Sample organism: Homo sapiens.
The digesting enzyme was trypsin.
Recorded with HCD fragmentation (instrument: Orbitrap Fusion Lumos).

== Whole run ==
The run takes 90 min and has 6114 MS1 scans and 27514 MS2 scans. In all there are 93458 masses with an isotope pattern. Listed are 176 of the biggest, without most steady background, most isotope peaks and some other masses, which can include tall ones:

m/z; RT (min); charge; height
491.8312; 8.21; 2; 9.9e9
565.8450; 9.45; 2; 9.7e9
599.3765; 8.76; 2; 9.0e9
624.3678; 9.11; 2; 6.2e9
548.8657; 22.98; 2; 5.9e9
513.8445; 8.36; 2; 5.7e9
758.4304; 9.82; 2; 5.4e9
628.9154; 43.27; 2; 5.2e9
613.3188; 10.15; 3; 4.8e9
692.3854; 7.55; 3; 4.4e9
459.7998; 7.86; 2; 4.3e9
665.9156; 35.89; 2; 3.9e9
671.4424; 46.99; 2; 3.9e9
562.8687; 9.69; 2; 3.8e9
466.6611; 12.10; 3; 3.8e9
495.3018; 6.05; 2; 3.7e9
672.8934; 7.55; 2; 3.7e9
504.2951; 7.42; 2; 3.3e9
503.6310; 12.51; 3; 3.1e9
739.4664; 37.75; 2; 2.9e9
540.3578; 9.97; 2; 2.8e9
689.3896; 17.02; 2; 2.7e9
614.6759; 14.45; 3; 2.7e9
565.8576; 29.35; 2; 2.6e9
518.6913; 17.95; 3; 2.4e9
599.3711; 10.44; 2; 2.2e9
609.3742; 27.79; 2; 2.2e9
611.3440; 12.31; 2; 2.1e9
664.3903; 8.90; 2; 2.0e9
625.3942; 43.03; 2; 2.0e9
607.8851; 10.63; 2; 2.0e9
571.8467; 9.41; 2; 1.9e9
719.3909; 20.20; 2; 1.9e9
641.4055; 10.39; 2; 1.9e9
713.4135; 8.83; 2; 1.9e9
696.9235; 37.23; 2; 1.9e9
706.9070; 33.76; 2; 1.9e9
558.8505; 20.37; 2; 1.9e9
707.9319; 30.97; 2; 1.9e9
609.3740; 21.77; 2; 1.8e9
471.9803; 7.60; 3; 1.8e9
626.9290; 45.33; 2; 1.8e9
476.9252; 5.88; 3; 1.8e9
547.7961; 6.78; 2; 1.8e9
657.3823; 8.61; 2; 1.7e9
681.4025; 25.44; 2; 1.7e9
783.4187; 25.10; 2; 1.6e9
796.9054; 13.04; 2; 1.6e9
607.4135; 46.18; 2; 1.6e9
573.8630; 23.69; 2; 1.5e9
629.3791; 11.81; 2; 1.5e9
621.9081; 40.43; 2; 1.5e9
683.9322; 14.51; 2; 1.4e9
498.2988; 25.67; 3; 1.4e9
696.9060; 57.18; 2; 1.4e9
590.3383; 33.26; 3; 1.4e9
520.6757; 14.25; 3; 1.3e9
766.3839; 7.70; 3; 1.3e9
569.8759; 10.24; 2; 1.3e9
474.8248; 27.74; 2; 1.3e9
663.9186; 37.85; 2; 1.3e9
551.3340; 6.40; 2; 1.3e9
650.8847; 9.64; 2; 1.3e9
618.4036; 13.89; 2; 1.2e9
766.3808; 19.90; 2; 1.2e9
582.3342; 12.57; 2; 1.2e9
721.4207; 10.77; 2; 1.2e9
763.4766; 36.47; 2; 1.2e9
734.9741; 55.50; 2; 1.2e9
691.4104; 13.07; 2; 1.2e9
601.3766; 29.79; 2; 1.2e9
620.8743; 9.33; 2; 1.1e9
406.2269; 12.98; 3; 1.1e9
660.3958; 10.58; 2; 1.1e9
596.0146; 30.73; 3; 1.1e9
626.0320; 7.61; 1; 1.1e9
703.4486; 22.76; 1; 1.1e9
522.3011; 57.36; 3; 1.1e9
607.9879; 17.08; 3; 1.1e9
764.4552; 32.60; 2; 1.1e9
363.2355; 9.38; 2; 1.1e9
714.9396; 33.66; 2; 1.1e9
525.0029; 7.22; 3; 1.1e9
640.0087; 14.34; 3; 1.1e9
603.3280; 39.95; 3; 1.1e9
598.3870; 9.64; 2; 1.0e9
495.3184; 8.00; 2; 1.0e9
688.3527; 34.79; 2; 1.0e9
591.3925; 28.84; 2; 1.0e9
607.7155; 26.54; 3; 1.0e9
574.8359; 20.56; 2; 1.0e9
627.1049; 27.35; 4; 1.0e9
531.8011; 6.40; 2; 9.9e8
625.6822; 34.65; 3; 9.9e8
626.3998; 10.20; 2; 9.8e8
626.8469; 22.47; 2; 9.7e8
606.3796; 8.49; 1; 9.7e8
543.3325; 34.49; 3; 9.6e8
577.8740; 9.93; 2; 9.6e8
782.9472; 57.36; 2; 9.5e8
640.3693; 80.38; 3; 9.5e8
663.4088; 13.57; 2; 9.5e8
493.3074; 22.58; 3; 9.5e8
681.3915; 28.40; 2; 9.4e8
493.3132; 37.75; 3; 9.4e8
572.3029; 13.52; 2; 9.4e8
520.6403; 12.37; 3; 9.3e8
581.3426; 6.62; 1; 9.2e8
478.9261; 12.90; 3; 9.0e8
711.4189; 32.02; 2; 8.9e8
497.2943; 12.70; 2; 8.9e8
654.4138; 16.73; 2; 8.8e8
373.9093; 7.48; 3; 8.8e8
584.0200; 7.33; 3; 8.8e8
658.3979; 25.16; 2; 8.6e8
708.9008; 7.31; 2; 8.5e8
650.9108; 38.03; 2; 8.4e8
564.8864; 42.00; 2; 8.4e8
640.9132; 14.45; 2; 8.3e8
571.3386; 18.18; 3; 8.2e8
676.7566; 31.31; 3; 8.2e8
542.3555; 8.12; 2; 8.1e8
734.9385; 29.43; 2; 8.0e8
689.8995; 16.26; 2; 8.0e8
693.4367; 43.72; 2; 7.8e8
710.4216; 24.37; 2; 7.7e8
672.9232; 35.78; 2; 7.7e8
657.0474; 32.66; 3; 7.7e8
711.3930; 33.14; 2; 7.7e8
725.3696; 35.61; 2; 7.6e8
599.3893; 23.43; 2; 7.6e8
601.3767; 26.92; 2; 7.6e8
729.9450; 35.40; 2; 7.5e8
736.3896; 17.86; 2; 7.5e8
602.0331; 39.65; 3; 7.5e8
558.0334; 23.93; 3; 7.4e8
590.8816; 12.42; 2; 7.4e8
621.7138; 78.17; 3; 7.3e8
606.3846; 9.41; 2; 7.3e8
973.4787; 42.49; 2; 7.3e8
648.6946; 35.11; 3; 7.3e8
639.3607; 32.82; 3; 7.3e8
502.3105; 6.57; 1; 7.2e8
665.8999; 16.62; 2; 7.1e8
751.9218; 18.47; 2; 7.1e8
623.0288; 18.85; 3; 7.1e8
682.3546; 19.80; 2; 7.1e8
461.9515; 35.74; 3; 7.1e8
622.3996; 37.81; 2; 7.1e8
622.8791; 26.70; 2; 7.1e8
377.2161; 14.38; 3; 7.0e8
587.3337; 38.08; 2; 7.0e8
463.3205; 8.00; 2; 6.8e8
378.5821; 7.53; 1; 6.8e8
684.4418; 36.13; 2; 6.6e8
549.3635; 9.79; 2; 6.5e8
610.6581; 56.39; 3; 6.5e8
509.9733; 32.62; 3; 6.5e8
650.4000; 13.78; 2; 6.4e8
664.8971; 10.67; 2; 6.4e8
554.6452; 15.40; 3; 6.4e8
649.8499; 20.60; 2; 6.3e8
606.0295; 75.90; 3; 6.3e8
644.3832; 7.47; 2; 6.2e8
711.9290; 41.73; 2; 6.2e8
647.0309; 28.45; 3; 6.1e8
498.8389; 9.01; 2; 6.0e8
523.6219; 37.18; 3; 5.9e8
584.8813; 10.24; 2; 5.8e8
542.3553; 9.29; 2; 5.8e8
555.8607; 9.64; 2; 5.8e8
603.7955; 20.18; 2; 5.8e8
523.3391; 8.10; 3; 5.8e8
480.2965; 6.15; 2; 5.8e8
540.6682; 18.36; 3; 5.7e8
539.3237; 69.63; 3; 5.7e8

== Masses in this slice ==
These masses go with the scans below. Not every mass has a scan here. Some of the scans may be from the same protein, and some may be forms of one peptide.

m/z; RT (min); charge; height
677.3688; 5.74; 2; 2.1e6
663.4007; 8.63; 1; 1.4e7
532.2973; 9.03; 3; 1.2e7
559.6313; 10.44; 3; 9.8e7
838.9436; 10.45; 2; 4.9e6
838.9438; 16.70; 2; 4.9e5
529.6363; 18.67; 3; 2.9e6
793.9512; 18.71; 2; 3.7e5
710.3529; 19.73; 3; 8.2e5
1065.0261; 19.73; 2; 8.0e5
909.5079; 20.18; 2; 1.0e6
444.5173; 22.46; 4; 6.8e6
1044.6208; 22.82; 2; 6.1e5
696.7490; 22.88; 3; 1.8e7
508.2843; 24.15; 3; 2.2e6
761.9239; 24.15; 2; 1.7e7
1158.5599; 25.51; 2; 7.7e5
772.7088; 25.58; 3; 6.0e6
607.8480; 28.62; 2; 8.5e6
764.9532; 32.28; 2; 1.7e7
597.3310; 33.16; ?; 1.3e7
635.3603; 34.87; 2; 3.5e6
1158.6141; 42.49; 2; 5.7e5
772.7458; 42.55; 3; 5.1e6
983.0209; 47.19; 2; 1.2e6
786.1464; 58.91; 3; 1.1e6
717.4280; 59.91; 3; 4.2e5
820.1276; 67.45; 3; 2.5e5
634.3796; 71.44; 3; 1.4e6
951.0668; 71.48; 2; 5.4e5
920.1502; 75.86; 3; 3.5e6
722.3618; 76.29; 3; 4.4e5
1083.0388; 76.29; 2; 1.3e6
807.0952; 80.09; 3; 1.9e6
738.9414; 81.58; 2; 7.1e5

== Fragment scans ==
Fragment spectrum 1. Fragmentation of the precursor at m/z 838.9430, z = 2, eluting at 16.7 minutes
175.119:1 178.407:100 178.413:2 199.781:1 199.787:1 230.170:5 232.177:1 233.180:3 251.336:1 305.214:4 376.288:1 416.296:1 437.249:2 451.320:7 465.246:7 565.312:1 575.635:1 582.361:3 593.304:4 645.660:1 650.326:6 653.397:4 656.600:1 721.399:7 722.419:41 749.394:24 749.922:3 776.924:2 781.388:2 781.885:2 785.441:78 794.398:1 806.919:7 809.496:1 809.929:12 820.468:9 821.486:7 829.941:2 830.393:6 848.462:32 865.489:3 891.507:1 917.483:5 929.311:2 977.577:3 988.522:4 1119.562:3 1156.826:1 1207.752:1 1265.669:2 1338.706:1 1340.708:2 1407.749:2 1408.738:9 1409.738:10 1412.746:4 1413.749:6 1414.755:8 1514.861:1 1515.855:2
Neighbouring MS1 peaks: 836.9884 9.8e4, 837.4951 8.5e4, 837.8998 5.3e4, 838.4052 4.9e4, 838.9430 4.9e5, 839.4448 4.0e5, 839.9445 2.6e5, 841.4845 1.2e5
Matched peaks:
y1 451.32
b1 465.25
b2 593.30
b3 650.33
b4 749.39
b5 848.46
a1 437.25
a2 565.31
a4 721.40
a5 820.47
parent-H2O++ 829.94
whole tag 305.21
First choice: [TMTpro]-C[Carbamidomethyl]QGVVC[Carbamidomethyl]AM[Oxidation]K[TMTpro] (98%)
Protein: Cold shock domain-containing protein E1 (CSDE1, O75534)

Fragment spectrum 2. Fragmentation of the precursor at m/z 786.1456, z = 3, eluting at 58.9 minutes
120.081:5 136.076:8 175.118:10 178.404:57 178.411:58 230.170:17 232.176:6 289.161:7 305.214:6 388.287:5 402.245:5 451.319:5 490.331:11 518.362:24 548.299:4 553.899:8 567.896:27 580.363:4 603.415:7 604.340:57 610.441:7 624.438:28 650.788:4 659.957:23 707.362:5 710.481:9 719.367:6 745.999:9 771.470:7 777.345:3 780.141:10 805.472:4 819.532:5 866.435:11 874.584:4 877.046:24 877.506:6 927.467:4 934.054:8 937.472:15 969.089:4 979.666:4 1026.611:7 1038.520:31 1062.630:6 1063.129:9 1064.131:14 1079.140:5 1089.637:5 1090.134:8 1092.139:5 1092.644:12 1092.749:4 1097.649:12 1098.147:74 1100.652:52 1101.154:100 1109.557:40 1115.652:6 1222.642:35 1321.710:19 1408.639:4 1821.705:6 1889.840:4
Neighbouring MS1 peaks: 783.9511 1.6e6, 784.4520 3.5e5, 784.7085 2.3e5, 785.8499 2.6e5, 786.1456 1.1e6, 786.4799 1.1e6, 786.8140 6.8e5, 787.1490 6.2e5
Matched peaks:
y1 175.12
y3 289.16
y4 402.25
y6 604.34
y7 719.37
y8 866.44
y9 937.47
y10 1038.52
y11 1109.56
y12 1222.64
y13 1321.71
y14++ 877.51
y15++ 934.05
b2 490.33
b3 603.42
b4++ 518.36
b5++ 567.90
b6++ 624.44
b7++ 659.96
b8++ 710.48
b9++ 746.00
b10++ 819.53
b11++ 877.05
b13-H2O++ 969.09
parent-H2O+++ 780.14
immonium F 120.08
whole tag 305.21
First choice: GK[TMTpro]LK[TMTpro]VLATAFDTTLGGR (99%)
Protein: Heat shock 70 kDa protein 4 (HSPA4, P34932)

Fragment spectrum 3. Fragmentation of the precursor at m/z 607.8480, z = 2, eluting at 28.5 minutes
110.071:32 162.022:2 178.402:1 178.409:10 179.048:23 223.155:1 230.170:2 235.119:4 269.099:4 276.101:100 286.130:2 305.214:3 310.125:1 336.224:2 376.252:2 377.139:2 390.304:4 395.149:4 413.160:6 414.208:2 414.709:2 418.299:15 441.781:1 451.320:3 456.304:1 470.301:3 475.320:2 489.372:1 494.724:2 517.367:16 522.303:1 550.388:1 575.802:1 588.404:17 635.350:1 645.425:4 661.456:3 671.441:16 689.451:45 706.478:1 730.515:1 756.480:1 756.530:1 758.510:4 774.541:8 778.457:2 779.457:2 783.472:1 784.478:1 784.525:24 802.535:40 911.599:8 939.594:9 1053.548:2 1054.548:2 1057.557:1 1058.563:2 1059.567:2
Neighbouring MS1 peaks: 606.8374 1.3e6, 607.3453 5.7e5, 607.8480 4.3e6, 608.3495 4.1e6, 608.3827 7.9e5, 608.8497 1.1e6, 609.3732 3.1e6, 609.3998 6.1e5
Matched peaks:
y1 179.05
y2 276.10
y3 413.16
b1 418.30
b2 517.37
b3 588.40
b4 689.45
b5 802.54
b6 939.59
b6++ 470.30
y3-H2O 395.15
b4-H2O 671.44
b5-H2O 784.53
a1 390.30
a2 489.37
a4 661.46
a5 774.54
a6 911.60
int(HP) 235.12
immonium H 110.07
whole tag 305.21
First choice: [TMTpro]-LVATLHPC[Carbamidomethyl] (99%)
Protein: Regulator of nonsense transcripts 2 (UPF2, Q9HAU5)

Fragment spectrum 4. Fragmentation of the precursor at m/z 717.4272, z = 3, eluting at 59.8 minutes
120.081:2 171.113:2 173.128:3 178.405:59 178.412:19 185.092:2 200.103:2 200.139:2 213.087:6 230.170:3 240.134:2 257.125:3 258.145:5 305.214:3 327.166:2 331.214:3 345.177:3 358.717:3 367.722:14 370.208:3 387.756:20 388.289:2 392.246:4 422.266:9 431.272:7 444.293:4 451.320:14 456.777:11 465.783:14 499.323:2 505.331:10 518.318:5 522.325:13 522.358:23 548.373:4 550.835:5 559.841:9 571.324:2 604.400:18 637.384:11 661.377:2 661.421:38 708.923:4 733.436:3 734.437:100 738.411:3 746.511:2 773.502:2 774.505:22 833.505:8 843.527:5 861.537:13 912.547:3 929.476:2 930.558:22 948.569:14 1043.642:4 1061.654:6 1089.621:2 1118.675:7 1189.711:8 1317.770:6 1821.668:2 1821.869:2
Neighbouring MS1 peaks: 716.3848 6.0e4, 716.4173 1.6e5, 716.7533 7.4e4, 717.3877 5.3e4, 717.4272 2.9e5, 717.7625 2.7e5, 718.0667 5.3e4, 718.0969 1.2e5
Matched peaks:
y1 451.32
y2 522.36
y3 637.38
y4 734.44
y4++ 367.72
y5 833.51
y8 1089.62
b1 392.25
b2 505.33
b3 604.40
b4 661.42
b5 774.51
b6 861.54
b7 948.57
b8 1061.65
b9 1118.68
b10 1189.71
b11 1317.77
y4-H2O++ 358.72
b6-H2O 843.53
b7-H2O 930.56
b8-H2O 1043.64
a5 746.51
int(GL) 171.11
int(PD-CO) 185.09
int(AQ) 200.10
int(PD) 213.09
int(GLS-H2O) 240.13
int(GAQ) 257.13
int(GLS) 258.15
int(GLSS) 345.18
int(LGAQ) 370.21
whole tag 305.21
First choice: [TMTpro]-SIVGLSSLGAQVPDAK[TMTpro] (99%)
Protein: Dolichyl-diphosphooligosaccharide--protein glycosyltransferase subunit 2 (RPN2, P04844)

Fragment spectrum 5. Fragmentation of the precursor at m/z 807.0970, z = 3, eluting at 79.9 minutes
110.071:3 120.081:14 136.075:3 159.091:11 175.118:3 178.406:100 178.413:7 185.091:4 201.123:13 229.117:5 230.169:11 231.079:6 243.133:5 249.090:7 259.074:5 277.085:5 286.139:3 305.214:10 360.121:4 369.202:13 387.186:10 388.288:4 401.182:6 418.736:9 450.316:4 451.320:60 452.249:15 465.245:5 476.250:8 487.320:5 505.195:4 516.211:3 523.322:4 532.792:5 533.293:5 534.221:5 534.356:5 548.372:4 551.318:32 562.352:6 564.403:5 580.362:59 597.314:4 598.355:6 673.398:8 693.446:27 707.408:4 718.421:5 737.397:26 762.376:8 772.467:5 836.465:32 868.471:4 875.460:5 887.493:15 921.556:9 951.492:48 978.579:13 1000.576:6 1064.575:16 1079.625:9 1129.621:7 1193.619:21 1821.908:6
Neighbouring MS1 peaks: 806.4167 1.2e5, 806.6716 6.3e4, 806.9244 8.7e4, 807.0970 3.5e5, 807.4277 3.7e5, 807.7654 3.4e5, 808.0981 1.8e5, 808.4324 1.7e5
Matched peaks:
y1 451.32
y2 580.36
y3 693.45
y5 921.56
y6 978.58
y7 1079.63
b1 452.25
b2 551.32
b3 737.40
b4 836.47
b5 951.49
b6 1064.58
b7 1193.62
y2-H2O 562.35
b2-CH4SO 487.32
b3-CH4SO 673.40
b4-CH4SO 772.47
b5-CH4SO 887.49
b6-CH4SO 1000.58
b7-CH4SO 1129.62
b13-H2O 1821.91
a2 523.32
int(DL-CO) 201.12
int(DL) 229.12
int(M[Oxidation]T-H2O) 231.08
int(LE) 243.13
int(M[Oxidation]T) 249.09
int(EM[Oxidation]-H2O) 259.07
int(EM[Oxidation]) 277.09
int(GLD) 286.14
int(TGLD) 387.19
int(WVD) 401.18
int(DLEM[Oxidation]) 505.20
immonium W 159.09
whole tag 305.21
First choice: [TMTpro]-M[Oxidation]VWVDLEM[Oxidation]TGLDIEK[TMTpro] (99%)
Protein: Oligoribonuclease, mitochondrial (REXO2, Q9Y3B8)

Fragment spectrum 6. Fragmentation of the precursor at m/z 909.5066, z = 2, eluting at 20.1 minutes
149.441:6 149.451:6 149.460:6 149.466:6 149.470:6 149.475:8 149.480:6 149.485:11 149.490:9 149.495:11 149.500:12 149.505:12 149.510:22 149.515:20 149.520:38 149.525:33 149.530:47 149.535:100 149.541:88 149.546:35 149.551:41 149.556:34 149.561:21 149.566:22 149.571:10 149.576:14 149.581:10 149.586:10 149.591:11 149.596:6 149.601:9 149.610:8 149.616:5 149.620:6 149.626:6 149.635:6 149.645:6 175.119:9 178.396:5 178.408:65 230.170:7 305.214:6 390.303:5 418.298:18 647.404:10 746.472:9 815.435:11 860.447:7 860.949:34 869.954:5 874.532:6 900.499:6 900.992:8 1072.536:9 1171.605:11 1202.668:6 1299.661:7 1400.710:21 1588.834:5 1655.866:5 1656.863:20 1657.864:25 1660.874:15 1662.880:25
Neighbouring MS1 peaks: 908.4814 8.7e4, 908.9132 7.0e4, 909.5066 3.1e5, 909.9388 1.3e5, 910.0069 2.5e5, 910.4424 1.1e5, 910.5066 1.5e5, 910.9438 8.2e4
Matched peaks:
y1 175.12
y7 815.44
y9 1072.54
y10 1171.61
y11 1299.66
y12 1400.71
b1 418.30
b3 647.40
b4 746.47
b5 874.53
b8 1202.67
a1 390.30
parent-H2O++ 900.50
parent-NH3++ 900.99
whole tag 305.21
First choice: [TMTpro]-LTQVQEAQLQAER (90%)
Protein: Serine/threonine-protein kinase MRCK gamma (CDC42BPG, Q6DT37)

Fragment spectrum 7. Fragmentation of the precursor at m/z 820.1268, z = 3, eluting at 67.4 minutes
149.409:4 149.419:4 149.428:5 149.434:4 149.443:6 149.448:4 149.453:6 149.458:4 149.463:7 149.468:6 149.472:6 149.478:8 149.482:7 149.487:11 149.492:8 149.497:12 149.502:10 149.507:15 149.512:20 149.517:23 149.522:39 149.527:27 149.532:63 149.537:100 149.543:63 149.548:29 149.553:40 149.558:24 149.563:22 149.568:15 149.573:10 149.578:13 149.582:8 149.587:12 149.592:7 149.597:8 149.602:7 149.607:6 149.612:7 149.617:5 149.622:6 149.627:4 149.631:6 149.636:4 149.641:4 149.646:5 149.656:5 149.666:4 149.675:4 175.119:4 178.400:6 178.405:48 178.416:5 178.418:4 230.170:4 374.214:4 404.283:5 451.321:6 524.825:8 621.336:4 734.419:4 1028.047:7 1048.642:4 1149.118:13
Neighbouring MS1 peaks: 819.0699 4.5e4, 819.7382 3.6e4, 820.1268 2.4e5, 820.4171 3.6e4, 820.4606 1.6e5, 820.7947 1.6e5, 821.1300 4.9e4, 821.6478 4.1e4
Matched peaks:
y1 175.12
y3 374.21
y6 1048.64
y6++ 524.83
y15++ 1028.05
b1 404.28
b3 621.34
b4 734.42
First choice: [TMTpro]-VC[Carbamidomethyl]GLATFEIDLK[TMTpro]EAQR (90%)
Protein: Density-regulated protein (DENR, O43583)

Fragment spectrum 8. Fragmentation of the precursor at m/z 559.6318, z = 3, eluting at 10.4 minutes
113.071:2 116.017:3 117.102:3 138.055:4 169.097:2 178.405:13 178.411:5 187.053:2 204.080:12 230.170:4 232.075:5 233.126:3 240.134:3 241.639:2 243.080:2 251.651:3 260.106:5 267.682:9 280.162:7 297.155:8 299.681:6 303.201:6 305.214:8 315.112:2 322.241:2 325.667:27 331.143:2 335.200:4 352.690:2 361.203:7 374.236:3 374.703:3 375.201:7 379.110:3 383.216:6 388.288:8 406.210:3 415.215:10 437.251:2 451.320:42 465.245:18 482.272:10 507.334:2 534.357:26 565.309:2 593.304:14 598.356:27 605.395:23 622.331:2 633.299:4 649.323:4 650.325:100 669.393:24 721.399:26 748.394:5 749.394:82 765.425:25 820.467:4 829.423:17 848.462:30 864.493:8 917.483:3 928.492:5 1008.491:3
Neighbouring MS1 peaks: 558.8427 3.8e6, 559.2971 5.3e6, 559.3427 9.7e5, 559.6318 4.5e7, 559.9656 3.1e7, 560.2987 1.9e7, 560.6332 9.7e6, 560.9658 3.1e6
The same neutral mass as scan 1, at another charge, but 6 min earlier. Recurring here: that scan's b1, b2, b3, b4, b5 and y1.
Matched peaks:
y1 451.32
y2 598.36
y2++ 299.68
y3 669.39
y3++ 335.20
y4 829.42
y4++ 415.22
y5 928.49
b1 465.25
b2 593.30
b3 650.33
b4 749.39
b5 848.46
b6 1008.49
y2-CH4SO 534.36
y2-CH4SO++ 267.68
y3-CH4SO 605.40
y3-CH4SO++ 303.20
y4-CH4SO 765.43
y4-CH4SO++ 383.22
y5-CH4SO 864.49
b3-NH3 633.30
a1 437.25
a2 565.31
a3 622.33
a4 721.40
a5 820.47
int(C[Carbamidomethyl]A-CO) 204.08
int(C[Carbamidomethyl]A) 232.08
int(VC[Carbamidomethyl]) 260.11
int(VC[Carbamidomethyl]A) 331.14
int(C[Carbamidomethyl]AM[Oxidation]) 379.11
whole tag 305.21
First choice: [TMTpro]-C[Carbamidomethyl]QGVVC[Carbamidomethyl]AM[Oxidation]K[TMTpro] (99%)
Protein: Cold shock domain-containing protein E1 (CSDE1, O75534)

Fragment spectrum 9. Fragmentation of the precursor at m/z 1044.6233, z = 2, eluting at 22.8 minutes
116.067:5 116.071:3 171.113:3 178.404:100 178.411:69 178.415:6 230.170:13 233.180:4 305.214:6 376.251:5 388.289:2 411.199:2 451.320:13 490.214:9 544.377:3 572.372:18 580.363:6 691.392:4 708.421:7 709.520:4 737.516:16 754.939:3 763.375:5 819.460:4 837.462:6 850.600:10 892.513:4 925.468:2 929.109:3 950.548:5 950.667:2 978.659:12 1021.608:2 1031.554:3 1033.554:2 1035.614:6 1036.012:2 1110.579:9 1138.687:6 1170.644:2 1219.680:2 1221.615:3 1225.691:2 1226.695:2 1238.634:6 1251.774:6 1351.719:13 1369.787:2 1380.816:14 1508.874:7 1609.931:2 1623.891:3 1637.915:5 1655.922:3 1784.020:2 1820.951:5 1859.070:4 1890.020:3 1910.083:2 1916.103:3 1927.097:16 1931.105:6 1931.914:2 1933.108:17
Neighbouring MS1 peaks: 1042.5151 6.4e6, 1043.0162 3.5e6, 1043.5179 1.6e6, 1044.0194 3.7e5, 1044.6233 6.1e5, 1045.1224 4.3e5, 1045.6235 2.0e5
Matched peaks:
y1 451.32
y2 580.36
y3 708.42
y4 837.46
y5 950.55
y6 1110.58
y7 1238.63
y8 1351.72
b1 737.52
b2 850.60
b3 978.66
b4 1138.69
b5 1251.77
b6 1380.82
b7 1508.87
b7++ 754.94
b8 1637.92
b8++ 819.46
y3-NH3 691.39
y7-NH3 1221.62
a1 709.52
a3 950.67
a8 1609.93
parent-H2O++ 1035.61
whole tag 305.21
First choice: [TMTpro]-K[TMTpro]LQC[Carbamidomethyl]LEQEK[TMTpro] (99%)
Protein: Serine/threonine-protein kinase MRCK gamma (CDC42BPG, Q6DT37)

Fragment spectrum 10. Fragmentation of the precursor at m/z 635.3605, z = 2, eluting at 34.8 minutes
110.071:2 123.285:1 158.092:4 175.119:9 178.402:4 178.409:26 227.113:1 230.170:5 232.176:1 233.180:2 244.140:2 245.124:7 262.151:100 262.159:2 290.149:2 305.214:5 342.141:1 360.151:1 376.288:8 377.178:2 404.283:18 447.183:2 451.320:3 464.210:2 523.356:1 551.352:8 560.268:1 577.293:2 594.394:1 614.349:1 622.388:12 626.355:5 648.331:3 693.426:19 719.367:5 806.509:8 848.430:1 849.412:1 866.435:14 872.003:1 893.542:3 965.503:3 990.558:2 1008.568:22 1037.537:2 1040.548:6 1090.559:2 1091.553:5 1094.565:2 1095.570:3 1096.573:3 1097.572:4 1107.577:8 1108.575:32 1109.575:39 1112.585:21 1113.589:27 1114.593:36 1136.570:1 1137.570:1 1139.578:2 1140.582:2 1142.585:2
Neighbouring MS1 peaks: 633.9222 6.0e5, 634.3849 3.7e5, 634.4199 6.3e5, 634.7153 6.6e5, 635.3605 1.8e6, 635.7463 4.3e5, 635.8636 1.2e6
Matched peaks:
y1 175.12
y2 262.15
y3 377.18
y4 464.21
y5 577.29
y6 648.33
y7 719.37
y8 866.44
b1 404.28
b2 551.35
b3 622.39
b4 693.43
b5 806.51
b6 893.54
b7 1008.57
y1-NH3 158.09
y2-H2O 244.14
y2-NH3 245.12
y3-NH3 360.15
y4-NH3 447.18
y5-NH3 560.27
y8-H2O 848.43
y8-NH3 849.41
b7-H2O 990.56
a1 376.29
a2 523.36
a3 594.39
parent-H2O++ 626.36
int(FAA) 290.15
whole tag 305.21
First choice: [TMTpro]-VFAALSDSR (99%)
Protein: Serine/threonine-protein kinase MRCK gamma (CDC42BPG, Q6DT37)

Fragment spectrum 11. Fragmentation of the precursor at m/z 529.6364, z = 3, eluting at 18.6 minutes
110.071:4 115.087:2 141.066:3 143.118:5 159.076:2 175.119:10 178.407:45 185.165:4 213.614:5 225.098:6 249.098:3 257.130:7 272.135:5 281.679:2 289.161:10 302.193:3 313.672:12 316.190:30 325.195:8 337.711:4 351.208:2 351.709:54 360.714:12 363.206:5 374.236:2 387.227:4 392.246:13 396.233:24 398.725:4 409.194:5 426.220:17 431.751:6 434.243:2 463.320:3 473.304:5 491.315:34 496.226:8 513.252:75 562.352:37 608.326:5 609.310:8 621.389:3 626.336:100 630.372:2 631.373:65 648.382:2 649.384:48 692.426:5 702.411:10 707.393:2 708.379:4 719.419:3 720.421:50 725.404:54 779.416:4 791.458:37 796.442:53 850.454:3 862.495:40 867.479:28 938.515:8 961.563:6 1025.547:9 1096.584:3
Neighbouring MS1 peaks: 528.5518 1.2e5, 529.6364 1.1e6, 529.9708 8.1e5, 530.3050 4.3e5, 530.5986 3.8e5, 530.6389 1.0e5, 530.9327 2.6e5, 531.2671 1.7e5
Matched peaks:
y1 175.12
y2 289.16
y3 426.22
y3++ 213.61
y4 513.25
y4++ 257.13
y5 626.34
y5++ 313.67
y6 725.40
y6++ 363.21
y7 796.44
y7++ 398.73
y8 867.48
y8++ 434.24
y9 938.52
y10 1025.55
y11 1096.58
b1 392.25
b2 491.32
b3 562.35
b4 649.38
b5 720.42
b6 791.46
b7 862.50
b8 961.56
y2-NH3 272.14
y3-NH3 409.19
y4-NH3 496.23
y5-H2O 608.33
y5-NH3 609.31
y6-H2O 707.39
y6-NH3 708.38
y7-NH3 779.42
y8-NH3 850.45
b2-H2O 473.30
b4-H2O 631.37
b5-H2O 702.41
a2 463.32
a4 621.39
a5 692.43
int(AS-H2O) 141.07
int(AS) 159.08
int(SH) 225.10
immonium H 110.07
First choice: [TMTpro]-SVASAAAVLSHNR (99%)
Protein: Dolichyl-diphosphooligosaccharide--protein glycosyltransferase subunit 2 (RPN2, P04844)

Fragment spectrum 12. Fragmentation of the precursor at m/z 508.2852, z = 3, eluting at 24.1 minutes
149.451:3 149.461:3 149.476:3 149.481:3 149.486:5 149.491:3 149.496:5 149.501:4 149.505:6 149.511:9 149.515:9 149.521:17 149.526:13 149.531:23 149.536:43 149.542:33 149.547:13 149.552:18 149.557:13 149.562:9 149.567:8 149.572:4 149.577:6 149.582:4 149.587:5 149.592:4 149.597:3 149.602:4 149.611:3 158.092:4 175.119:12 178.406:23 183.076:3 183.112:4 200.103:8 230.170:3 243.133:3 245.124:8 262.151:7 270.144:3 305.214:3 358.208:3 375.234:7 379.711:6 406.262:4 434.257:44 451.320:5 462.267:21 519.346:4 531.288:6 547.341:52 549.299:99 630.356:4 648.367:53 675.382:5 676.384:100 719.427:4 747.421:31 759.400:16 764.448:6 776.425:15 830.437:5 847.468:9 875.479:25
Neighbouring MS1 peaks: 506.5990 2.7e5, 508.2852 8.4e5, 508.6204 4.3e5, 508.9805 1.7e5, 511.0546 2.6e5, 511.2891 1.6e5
Matched peaks:
y1 175.12
y2 262.15
y3 375.23
y4 462.27
y5 549.30
y6 648.37
y7 776.43
y8 847.47
b1 434.26
b2 547.34
b3 676.38
b4 747.42
b5 875.48
y1-NH3 158.09
y2-NH3 245.12
y3-NH3 358.21
y5-H2O 531.29
y6-H2O 630.36
y7-NH3 759.40
y7-H2O++ 379.71
y8-NH3 830.44
a1 406.26
a2 519.35
a4 719.43
int(AQ) 200.10
int(LE) 243.13
whole tag 305.21
First choice: [TMTpro]-ELEAQVSSLSR (99%)
Protein: Serine/threonine-protein kinase MRCK gamma (CDC42BPG, Q6DT37)

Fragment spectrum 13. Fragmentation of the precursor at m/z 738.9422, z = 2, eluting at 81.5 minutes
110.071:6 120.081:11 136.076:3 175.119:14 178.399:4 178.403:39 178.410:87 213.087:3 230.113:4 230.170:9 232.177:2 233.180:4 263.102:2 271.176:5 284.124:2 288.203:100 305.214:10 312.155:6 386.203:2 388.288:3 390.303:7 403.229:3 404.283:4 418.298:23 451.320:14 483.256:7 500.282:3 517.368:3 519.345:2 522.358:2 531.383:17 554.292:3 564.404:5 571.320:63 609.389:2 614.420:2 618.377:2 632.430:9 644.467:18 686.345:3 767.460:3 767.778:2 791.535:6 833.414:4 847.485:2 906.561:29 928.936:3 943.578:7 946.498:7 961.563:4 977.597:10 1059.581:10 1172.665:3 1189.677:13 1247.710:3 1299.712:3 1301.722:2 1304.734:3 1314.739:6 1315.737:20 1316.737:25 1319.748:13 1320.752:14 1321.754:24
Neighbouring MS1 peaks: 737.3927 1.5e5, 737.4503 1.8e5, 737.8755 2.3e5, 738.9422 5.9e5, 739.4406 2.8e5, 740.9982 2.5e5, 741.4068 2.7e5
Matched peaks:
y1 175.12
y2 288.20
y3 403.23
y4 500.28
y5 571.32
y6 686.35
y7 833.41
y8 946.50
y9 1059.58
b1 418.30
b2 531.38
b3 644.47
b4 791.54
b5 906.56
b6 977.60
b8 1189.68
y2-NH3 271.18
y3-NH3 386.20
y4-NH3 483.26
y5-NH3 554.29
a1 390.30
int(PD) 213.09
int(FD) 263.10
int(DAP) 284.12
immonium F 120.08
whole tag 305.21
First choice: [TMTpro]-LLLFDAPDLR (99%)
Protein: Serine/threonine-protein kinase MRCK gamma (CDC42BPG, Q6DT37)

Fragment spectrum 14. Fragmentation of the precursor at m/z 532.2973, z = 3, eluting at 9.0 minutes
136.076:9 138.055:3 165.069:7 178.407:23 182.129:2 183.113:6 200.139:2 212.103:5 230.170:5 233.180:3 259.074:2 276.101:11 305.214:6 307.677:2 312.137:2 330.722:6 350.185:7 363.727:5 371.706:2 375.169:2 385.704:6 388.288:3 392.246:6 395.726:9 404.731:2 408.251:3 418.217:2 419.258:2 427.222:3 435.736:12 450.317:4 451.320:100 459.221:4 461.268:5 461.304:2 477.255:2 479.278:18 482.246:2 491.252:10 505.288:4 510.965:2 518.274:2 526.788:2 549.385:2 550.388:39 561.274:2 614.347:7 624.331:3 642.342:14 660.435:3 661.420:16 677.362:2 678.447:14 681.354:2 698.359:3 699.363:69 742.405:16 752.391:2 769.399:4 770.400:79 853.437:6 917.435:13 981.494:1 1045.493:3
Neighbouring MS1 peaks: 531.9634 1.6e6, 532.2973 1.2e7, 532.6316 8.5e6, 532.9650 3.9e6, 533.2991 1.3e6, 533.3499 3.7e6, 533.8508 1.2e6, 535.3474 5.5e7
Matched peaks:
y1 451.32
y2 550.39
y3 678.45
b1 392.25
b2 479.28
b3 642.34
b4 699.36
b5 770.40
b6 917.44
b7 1045.49
y3-H2O 660.44
y3-NH3 661.42
y4-NH3++ 404.73
b2-H2O 461.27
b3-H2O 624.33
b4-H2O 681.35
b5-H2O 752.39
b6-CH4SO 853.44
b7-CH4SO 981.49
a3 614.35
a5 742.41
parent-CH4SO+++ 510.97
int(M[Oxidation]Q) 276.10
int(M[Oxidation]QV) 375.17
immonium Y 136.08
whole tag 305.21
First choice: [TMTpro]-SSYGAM[Oxidation]QVK[TMTpro] (99%)
Protein: Terminal nucleotidyltransferase 4B (TENT4B, Q8NDF8) (or a close relative)

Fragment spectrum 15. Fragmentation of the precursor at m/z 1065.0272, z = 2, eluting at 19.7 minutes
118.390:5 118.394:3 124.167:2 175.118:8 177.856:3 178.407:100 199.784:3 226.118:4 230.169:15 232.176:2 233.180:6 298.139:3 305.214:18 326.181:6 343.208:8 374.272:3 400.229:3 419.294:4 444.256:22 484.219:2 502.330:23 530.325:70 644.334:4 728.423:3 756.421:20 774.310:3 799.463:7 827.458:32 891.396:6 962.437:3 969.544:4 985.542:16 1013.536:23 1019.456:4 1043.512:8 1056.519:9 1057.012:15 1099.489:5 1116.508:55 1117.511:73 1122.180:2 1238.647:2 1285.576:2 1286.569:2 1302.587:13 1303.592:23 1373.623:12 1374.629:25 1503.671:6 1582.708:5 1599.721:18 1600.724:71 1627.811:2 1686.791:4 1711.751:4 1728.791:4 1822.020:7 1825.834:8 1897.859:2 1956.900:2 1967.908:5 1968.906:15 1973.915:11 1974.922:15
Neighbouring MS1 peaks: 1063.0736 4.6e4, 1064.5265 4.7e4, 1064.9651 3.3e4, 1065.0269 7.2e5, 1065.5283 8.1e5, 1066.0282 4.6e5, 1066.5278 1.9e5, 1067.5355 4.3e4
Matched peaks:
y1 175.12
y3 343.21
y4 444.26
y6 644.33
y8 891.40
y9 962.44
y10 1019.46
y11 1116.51
y12 1302.59
y13 1373.62
y15 1599.72
b2 530.33
b4 756.42
b5 827.46
b6 1013.54
b9 1238.65
y3-NH3 326.18
y11-NH3 1099.49
a1 374.27
a2 502.33
a4 728.42
a5 799.46
a6 985.54
int(QP) 226.12
int(PEA) 298.14
int(PEAW) 484.22
whole tag 305.21
y11 iso1 1117.51
First choice: [TMTpro]-PQPEAWPGASC[Carbamidomethyl]AETPAR (99%)
Protein: Ubiquitin thioesterase otulin (OTULIN, Q96BN8)

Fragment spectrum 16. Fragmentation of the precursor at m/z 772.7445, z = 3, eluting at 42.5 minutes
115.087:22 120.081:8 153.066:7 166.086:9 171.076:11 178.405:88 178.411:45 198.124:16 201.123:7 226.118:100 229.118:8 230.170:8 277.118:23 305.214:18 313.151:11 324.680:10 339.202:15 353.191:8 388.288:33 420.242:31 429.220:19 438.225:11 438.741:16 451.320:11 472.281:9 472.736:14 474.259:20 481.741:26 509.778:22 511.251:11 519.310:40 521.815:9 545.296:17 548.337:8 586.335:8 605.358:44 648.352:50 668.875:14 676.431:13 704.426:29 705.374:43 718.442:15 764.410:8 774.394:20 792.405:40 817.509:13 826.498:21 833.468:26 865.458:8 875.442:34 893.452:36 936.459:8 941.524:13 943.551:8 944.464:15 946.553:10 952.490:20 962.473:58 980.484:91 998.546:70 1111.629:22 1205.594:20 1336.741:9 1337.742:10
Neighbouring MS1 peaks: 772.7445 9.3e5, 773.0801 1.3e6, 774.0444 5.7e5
Matched peaks:
y1 166.09
y4 826.50
y5 941.52
y6 998.55
y7 1111.63
y9 1336.74
y9++ 668.88
b1 420.24
b2 519.31
b3 648.35
b4 705.37
b5 792.41
b6 893.45
b7 980.48
b9 1205.59
y2-H2O 277.12
b5-H2O 774.39
b6-H2O 875.44
b7-H2O 962.47
a5 764.41
a6 865.46
a7 952.49
int(PQ-CO) 198.12
int(VE-CO) 201.12
int(PQ) 226.12
int(VE) 229.12
int(SPQ) 313.15
int(PQI) 339.20
int(PQIGD) 511.25
int(DK[TMTpro]) 548.34
int(GDK[TMTpro]) 605.36
int(GDK[TMTpro]V) 704.43
int(IGDK[TMTpro]) 718.44
int(PQIGDK[TMTpro]) 943.55
immonium F 120.08
whole tag 305.21
y9 iso1 1337.74
First choice: [TMTpro]-DVEGSTSPQIGDK[TMTpro]VEF (99%)
Protein: Cold shock domain-containing protein E1 (CSDE1, O75534)

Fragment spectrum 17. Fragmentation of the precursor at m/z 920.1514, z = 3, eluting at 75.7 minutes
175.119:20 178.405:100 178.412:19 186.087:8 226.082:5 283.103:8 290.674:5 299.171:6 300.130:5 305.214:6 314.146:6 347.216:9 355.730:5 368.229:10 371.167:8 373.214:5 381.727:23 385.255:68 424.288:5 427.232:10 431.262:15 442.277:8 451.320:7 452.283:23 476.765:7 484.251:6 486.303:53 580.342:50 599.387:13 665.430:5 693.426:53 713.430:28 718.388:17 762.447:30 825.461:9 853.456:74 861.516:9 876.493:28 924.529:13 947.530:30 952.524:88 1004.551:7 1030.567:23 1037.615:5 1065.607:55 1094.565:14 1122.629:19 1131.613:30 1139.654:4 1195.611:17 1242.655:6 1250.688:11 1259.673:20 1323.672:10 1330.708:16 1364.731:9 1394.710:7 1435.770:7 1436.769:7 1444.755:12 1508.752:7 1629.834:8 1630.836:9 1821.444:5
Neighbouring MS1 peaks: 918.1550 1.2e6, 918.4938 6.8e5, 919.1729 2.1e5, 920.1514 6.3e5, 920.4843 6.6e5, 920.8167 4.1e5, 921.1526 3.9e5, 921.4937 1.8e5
Matched peaks:
y1 175.12
y3 385.26
y4 486.30
y5 599.39
y6 713.43
y7 876.49
y8 947.53
y9 1094.57
y10 1195.61
y11 1323.67
y12 1394.71
y13 1508.75
b1 452.28
b2 580.34
b3 693.43
b4 853.46
b5 952.52
b6 1065.61
b7 1122.63
b8 1250.69
b9 1364.73
b10 1435.77
y3-NH3 368.23
y9-CH4SO 1030.57
y10-CH4SO 1131.61
y11-CH4SO 1259.67
y12-CH4SO 1330.71
y13-CH4SO 1444.76
y15-CH4SO 1629.83
a1 424.29
a3 665.43
a4 825.46
a5 924.53
a6 1037.62
int(GQ) 186.09
int(LGQ) 299.17
int(GQN) 300.13
int(QNA) 314.15
int(GQNA) 371.17
whole tag 305.21
b10 iso1 1436.77
y15-CH4SO iso1 1630.84
First choice: [TMTpro]-FQLC[Carbamidomethyl]VLGQNAQTM[Oxidation]AYNITPLR (99%)
Protein: Cold shock domain-containing protein E1 (CSDE1, O75534)

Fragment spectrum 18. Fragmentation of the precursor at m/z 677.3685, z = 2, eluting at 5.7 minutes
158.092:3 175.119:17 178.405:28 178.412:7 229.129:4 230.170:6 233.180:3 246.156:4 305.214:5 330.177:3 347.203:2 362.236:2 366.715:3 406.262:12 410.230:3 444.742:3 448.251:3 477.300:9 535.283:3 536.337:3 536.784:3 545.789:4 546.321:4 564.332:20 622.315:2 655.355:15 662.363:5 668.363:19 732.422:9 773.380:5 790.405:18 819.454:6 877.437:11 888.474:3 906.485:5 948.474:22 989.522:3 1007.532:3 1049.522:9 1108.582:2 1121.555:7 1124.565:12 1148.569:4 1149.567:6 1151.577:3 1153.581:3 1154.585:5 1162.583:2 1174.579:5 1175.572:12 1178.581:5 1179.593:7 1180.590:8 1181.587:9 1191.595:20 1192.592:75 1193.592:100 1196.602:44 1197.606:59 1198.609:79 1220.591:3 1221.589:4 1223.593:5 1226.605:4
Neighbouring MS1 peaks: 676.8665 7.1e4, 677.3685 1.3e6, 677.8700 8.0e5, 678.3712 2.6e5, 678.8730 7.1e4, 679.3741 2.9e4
Matched peaks:
y1 175.12
y2 246.16
y3 347.20
y4 448.25
y5 535.28
y6 622.32
y8 790.41
y9 877.44
y10 948.47
b1 406.26
b2 477.30
b3 564.33
b5 732.42
b6 819.45
b7 906.49
b8 1007.53
b9 1108.58
y1-NH3 158.09
y2-NH3 229.13
y3-NH3 330.18
y8-NH3 773.38
b3-H2O 546.32
b7-H2O 888.47
b8-H2O 989.52
a3 536.34
parent-H2O++ 668.36
whole tag 305.21
First choice: [TMTpro]-TASPASSTTAR (99%)
Protein: PDZ and LIM domain protein 1 (PDLIM1, O00151)

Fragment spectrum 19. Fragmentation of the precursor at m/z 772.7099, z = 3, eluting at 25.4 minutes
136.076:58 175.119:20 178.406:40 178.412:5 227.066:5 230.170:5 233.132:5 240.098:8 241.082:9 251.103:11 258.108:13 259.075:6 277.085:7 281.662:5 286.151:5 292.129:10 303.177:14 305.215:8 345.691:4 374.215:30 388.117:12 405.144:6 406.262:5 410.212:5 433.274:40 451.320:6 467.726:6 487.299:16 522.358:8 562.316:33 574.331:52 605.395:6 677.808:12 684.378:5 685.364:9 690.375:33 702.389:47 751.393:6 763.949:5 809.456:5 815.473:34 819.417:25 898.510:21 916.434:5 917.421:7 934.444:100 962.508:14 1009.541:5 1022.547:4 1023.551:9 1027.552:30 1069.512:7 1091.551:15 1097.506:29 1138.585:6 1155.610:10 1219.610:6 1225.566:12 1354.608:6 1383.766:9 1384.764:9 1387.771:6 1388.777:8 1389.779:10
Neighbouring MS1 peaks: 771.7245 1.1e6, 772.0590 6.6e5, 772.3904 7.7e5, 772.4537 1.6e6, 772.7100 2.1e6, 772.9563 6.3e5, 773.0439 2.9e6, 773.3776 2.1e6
Matched peaks:
y1 175.12
y2 303.18
y3 374.22
y4 487.30
y5 574.33
y6 702.39
y7 815.47
y8 962.51
y9 1091.55
y10 1219.61
b1 433.27
b2 562.32
b3 690.38
b4 819.42
b5 934.44
b6 1097.51
b7 1225.57
b8 1354.61
y2-NH3 286.15
y6-H2O 684.38
y6-NH3 685.36
y8-CH4SO 898.51
y9-CH4SO 1027.55
y10-CH4SO 1155.61
b5-H2O 916.43
b5-NH3 917.42
a6 1069.51
int(EQ-H2O) 240.10
int(EQ) 258.11
int(EM[Oxidation]-H2O) 259.08
int(EM[Oxidation]) 277.09
int(YQ) 292.13
int(QEM[Oxidation]) 405.14
immonium Y 136.08
whole tag 305.22
First choice: [TMTpro]-QEQEDYQEM[Oxidation]LQSLAQR (99%)
Protein: Regulator of nonsense transcripts 2 (UPF2, Q9HAU5)

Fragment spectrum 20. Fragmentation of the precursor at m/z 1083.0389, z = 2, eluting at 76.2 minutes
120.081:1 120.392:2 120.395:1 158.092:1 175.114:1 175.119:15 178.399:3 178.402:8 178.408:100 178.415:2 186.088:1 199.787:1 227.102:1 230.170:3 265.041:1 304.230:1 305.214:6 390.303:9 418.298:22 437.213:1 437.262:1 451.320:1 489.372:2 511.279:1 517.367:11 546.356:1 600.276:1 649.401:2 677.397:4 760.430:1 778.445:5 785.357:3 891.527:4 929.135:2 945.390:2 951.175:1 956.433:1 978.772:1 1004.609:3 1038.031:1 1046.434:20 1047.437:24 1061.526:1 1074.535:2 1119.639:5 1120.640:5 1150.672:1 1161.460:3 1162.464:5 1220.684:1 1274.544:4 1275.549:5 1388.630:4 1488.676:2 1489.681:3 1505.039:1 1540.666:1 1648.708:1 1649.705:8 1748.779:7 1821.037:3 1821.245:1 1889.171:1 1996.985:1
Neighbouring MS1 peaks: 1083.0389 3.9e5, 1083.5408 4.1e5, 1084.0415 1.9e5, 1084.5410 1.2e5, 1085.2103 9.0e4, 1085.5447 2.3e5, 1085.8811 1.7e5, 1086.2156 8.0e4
Matched peaks:
y1 175.12
y3 437.21
y4 600.28
y6 785.36
y7 945.39
y8 1046.43
y9 1161.46
y10 1274.54
y12 1488.68
y13 1648.71
b1 418.30
b2 517.37
b3 677.40
b4 778.45
b5 891.53
b6 1004.61
b7 1119.64
b8 1220.68
y1-NH3 158.09
b4-H2O 760.43
a1 390.30
a2 489.37
a3 649.40
immonium F 120.08
whole tag 305.21
y8 iso1 1047.44
b7 iso1 1120.64
y10 iso1 1275.55
y12 iso1 1489.68
First choice: [TMTpro]-LVC[Carbamidomethyl]TILDTC[Carbamidomethyl]GQYFDR (99%)
Protein: Regulator of nonsense transcripts 2 (UPF2, Q9HAU5)

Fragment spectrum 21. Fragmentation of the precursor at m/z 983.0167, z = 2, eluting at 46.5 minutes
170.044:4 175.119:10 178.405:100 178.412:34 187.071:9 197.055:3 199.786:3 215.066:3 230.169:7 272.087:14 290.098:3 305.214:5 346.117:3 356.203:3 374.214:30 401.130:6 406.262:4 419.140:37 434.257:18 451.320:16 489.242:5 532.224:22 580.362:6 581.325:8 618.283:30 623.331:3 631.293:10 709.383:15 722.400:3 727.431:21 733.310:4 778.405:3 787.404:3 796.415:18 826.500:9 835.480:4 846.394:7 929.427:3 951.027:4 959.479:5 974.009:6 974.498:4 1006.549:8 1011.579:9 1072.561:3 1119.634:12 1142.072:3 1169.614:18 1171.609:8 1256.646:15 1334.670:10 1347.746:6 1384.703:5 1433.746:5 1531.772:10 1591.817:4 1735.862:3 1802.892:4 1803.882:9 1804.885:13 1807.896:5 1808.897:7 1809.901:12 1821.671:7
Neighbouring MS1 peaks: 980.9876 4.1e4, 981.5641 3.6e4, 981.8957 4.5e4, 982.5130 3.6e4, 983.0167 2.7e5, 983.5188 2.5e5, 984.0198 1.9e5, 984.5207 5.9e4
Matched peaks:
y1 175.12
y3 374.21
y4 489.24
y5 618.28
y6 733.31
y7 846.39
y8 959.48
y9 1072.56
y10 1169.61
y11 1256.65
y12 1384.70
y13 1531.77
b1 434.26
b2 581.33
b3 709.38
b4 796.42
b6 1006.55
b7 1119.63
b9 1347.75
b11 1591.82
y3-H2O 356.20
b4-H2O 778.41
a1 406.26
parent-H2O++ 974.01
parent-NH3++ 974.50
whole tag 305.21
First choice: [TMTpro]-EFQSPLILDEDQAR (99%)
Protein: UDP-N-acetylhexosamine pyrophosphorylase-like protein 1 (UAP1L1, Q3KQV9)

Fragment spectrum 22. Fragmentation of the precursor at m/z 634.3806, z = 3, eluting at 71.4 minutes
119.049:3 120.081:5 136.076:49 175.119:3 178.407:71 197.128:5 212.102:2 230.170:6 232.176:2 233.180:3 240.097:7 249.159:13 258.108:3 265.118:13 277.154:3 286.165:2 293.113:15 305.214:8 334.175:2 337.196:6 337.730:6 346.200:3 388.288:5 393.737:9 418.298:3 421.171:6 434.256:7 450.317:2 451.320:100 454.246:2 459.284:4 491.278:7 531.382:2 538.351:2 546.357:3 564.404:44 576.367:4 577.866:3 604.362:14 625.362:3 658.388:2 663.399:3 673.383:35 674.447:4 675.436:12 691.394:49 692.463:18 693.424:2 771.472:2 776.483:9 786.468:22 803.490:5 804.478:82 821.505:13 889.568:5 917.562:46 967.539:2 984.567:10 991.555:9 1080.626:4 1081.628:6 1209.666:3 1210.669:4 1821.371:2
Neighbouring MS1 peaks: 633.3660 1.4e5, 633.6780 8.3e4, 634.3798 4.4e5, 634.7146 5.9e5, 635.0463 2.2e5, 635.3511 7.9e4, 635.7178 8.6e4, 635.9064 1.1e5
Matched peaks:
y1 451.32
y2 564.40
y3 692.46
y4 821.51
y5 984.57
b1 434.26
b2 491.28
b3 604.36
b4 691.39
b5 804.48
b6 917.56
b7 1080.63
b8 1209.67
y3-H2O 674.45
y3-NH3 675.44
y4-H2O 803.49
y5-NH3 967.54
b4-H2O 673.38
b5-H2O 786.47
a3 576.37
a4 663.40
a5 776.48
a6 889.57
int(EQ-H2O) 240.10
int(IY-CO) 249.16
int(EQ) 258.11
int(YE-CO) 265.12
int(IY) 277.15
int(YE) 293.11
int(YEQ) 421.17
immonium Y 136.08
whole tag 305.21
b7 iso1 1081.63
b8 iso1 1210.67
First choice: [TMTpro]-EGLSLIYEQLK[TMTpro] (99%)
Protein: Regulator of nonsense transcripts 2 (UPF2, Q9HAU5)

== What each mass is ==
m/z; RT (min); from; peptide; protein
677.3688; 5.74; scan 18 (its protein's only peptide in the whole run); [TMTpro]-TASPASSTTAR; PDLIM1 (rests on one peptide)
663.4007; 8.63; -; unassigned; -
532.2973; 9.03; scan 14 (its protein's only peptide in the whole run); [TMTpro]-SSYGAM[Oxidation]QVK[TMTpro]; TENT4B (or a close relative) (rests on one peptide)
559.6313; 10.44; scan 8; [TMTpro]-C[Carbamidomethyl]QGVVC[Carbamidomethyl]AM[Oxidation]K[TMTpro]; CSDE1
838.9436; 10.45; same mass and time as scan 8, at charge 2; [TMTpro]-C[Carbamidomethyl]QGVVC[Carbamidomethyl]AM[Oxidation]K[TMTpro]; CSDE1
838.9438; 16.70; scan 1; [TMTpro]-C[Carbamidomethyl]QGVVC[Carbamidomethyl]AM[Oxidation]K[TMTpro]; CSDE1
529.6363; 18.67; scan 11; [TMTpro]-SVASAAAVLSHNR; RPN2
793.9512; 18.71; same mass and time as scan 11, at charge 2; [TMTpro]-SVASAAAVLSHNR; RPN2
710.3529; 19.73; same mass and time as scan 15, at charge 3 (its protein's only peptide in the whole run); [TMTpro]-PQPEAWPGASC[Carbamidomethyl]AETPAR; OTULIN (rests on one peptide)
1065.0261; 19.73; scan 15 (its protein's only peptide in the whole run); [TMTpro]-PQPEAWPGASC[Carbamidomethyl]AETPAR; OTULIN (rests on one peptide)
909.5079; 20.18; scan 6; [TMTpro]-LTQVQEAQLQAER; CDC42BPG
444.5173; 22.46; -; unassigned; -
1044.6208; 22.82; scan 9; [TMTpro]-K[TMTpro]LQC[Carbamidomethyl]LEQEK[TMTpro]; CDC42BPG
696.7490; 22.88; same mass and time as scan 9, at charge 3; [TMTpro]-K[TMTpro]LQC[Carbamidomethyl]LEQEK[TMTpro]; CDC42BPG
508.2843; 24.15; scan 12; [TMTpro]-ELEAQVSSLSR; CDC42BPG
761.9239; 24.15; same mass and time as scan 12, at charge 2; [TMTpro]-ELEAQVSSLSR; CDC42BPG
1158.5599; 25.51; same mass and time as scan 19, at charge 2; [TMTpro]-QEQEDYQEM[Oxidation]LQSLAQR; UPF2
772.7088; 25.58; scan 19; [TMTpro]-QEQEDYQEM[Oxidation]LQSLAQR; UPF2
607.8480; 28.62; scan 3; [TMTpro]-LVATLHPC[Carbamidomethyl]; UPF2
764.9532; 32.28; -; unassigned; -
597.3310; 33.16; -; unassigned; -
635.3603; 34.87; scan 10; [TMTpro]-VFAALSDSR; CDC42BPG
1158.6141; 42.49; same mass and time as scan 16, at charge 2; [TMTpro]-DVEGSTSPQIGDK[TMTpro]VEF; CSDE1
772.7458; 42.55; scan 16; [TMTpro]-DVEGSTSPQIGDK[TMTpro]VEF; CSDE1
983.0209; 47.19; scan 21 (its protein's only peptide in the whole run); [TMTpro]-EFQSPLILDEDQAR; UAP1L1 (rests on one peptide)
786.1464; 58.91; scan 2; GK[TMTpro]LK[TMTpro]VLATAFDTTLGGR; HSPA4
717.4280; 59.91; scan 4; [TMTpro]-SIVGLSSLGAQVPDAK[TMTpro]; RPN2
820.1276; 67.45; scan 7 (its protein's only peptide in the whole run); [TMTpro]-VC[Carbamidomethyl]GLATFEIDLK[TMTpro]EAQR; DENR (rests on one peptide)
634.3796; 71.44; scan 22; [TMTpro]-EGLSLIYEQLK[TMTpro]; UPF2
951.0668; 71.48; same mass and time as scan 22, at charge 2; [TMTpro]-EGLSLIYEQLK[TMTpro]; UPF2
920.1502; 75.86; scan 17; [TMTpro]-FQLC[Carbamidomethyl]VLGQNAQTM[Oxidation]AYNITPLR; CSDE1
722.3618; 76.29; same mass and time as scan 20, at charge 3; [TMTpro]-LVC[Carbamidomethyl]TILDTC[Carbamidomethyl]GQYFDR; UPF2
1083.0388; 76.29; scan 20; [TMTpro]-LVC[Carbamidomethyl]TILDTC[Carbamidomethyl]GQYFDR; UPF2
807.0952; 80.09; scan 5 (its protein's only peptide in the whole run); [TMTpro]-M[Oxidation]VWVDLEM[Oxidation]TGLDIEK[TMTpro]; REXO2 (rests on one peptide)
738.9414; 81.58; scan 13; [TMTpro]-LLLFDAPDLR; CDC42BPG

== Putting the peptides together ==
- Scans 1, 8, 16 and 17: 3 peptides of Cold shock domain-containing protein E1 (CSDE1, O75534). These scans cover residues 186-194, 476-491 and 654-674 of its 798 residues.
- Scans 3, 19, 20 and 22: 4 peptides of Regulator of nonsense transcripts 2 (UPF2, Q9HAU5). These scans cover residues 282-292, 625-632, 921-935 and 1223-1238 of its 1272 residues.
- Scans 4 and 11: 2 peptides of Dolichyl-diphosphooligosaccharide--protein glycosyltransferase subunit 2 (RPN2, P04844). These scans cover residues 54-69 and 254-266 of its 631 residues.
- Scans 6, 9, 10, 12 and 13: 5 peptides of Serine/threonine-protein kinase MRCK gamma (CDC42BPG, Q6DT37). These scans cover residues 418-426, 556-566, 763-775 and 969-987 of its 1551 residues.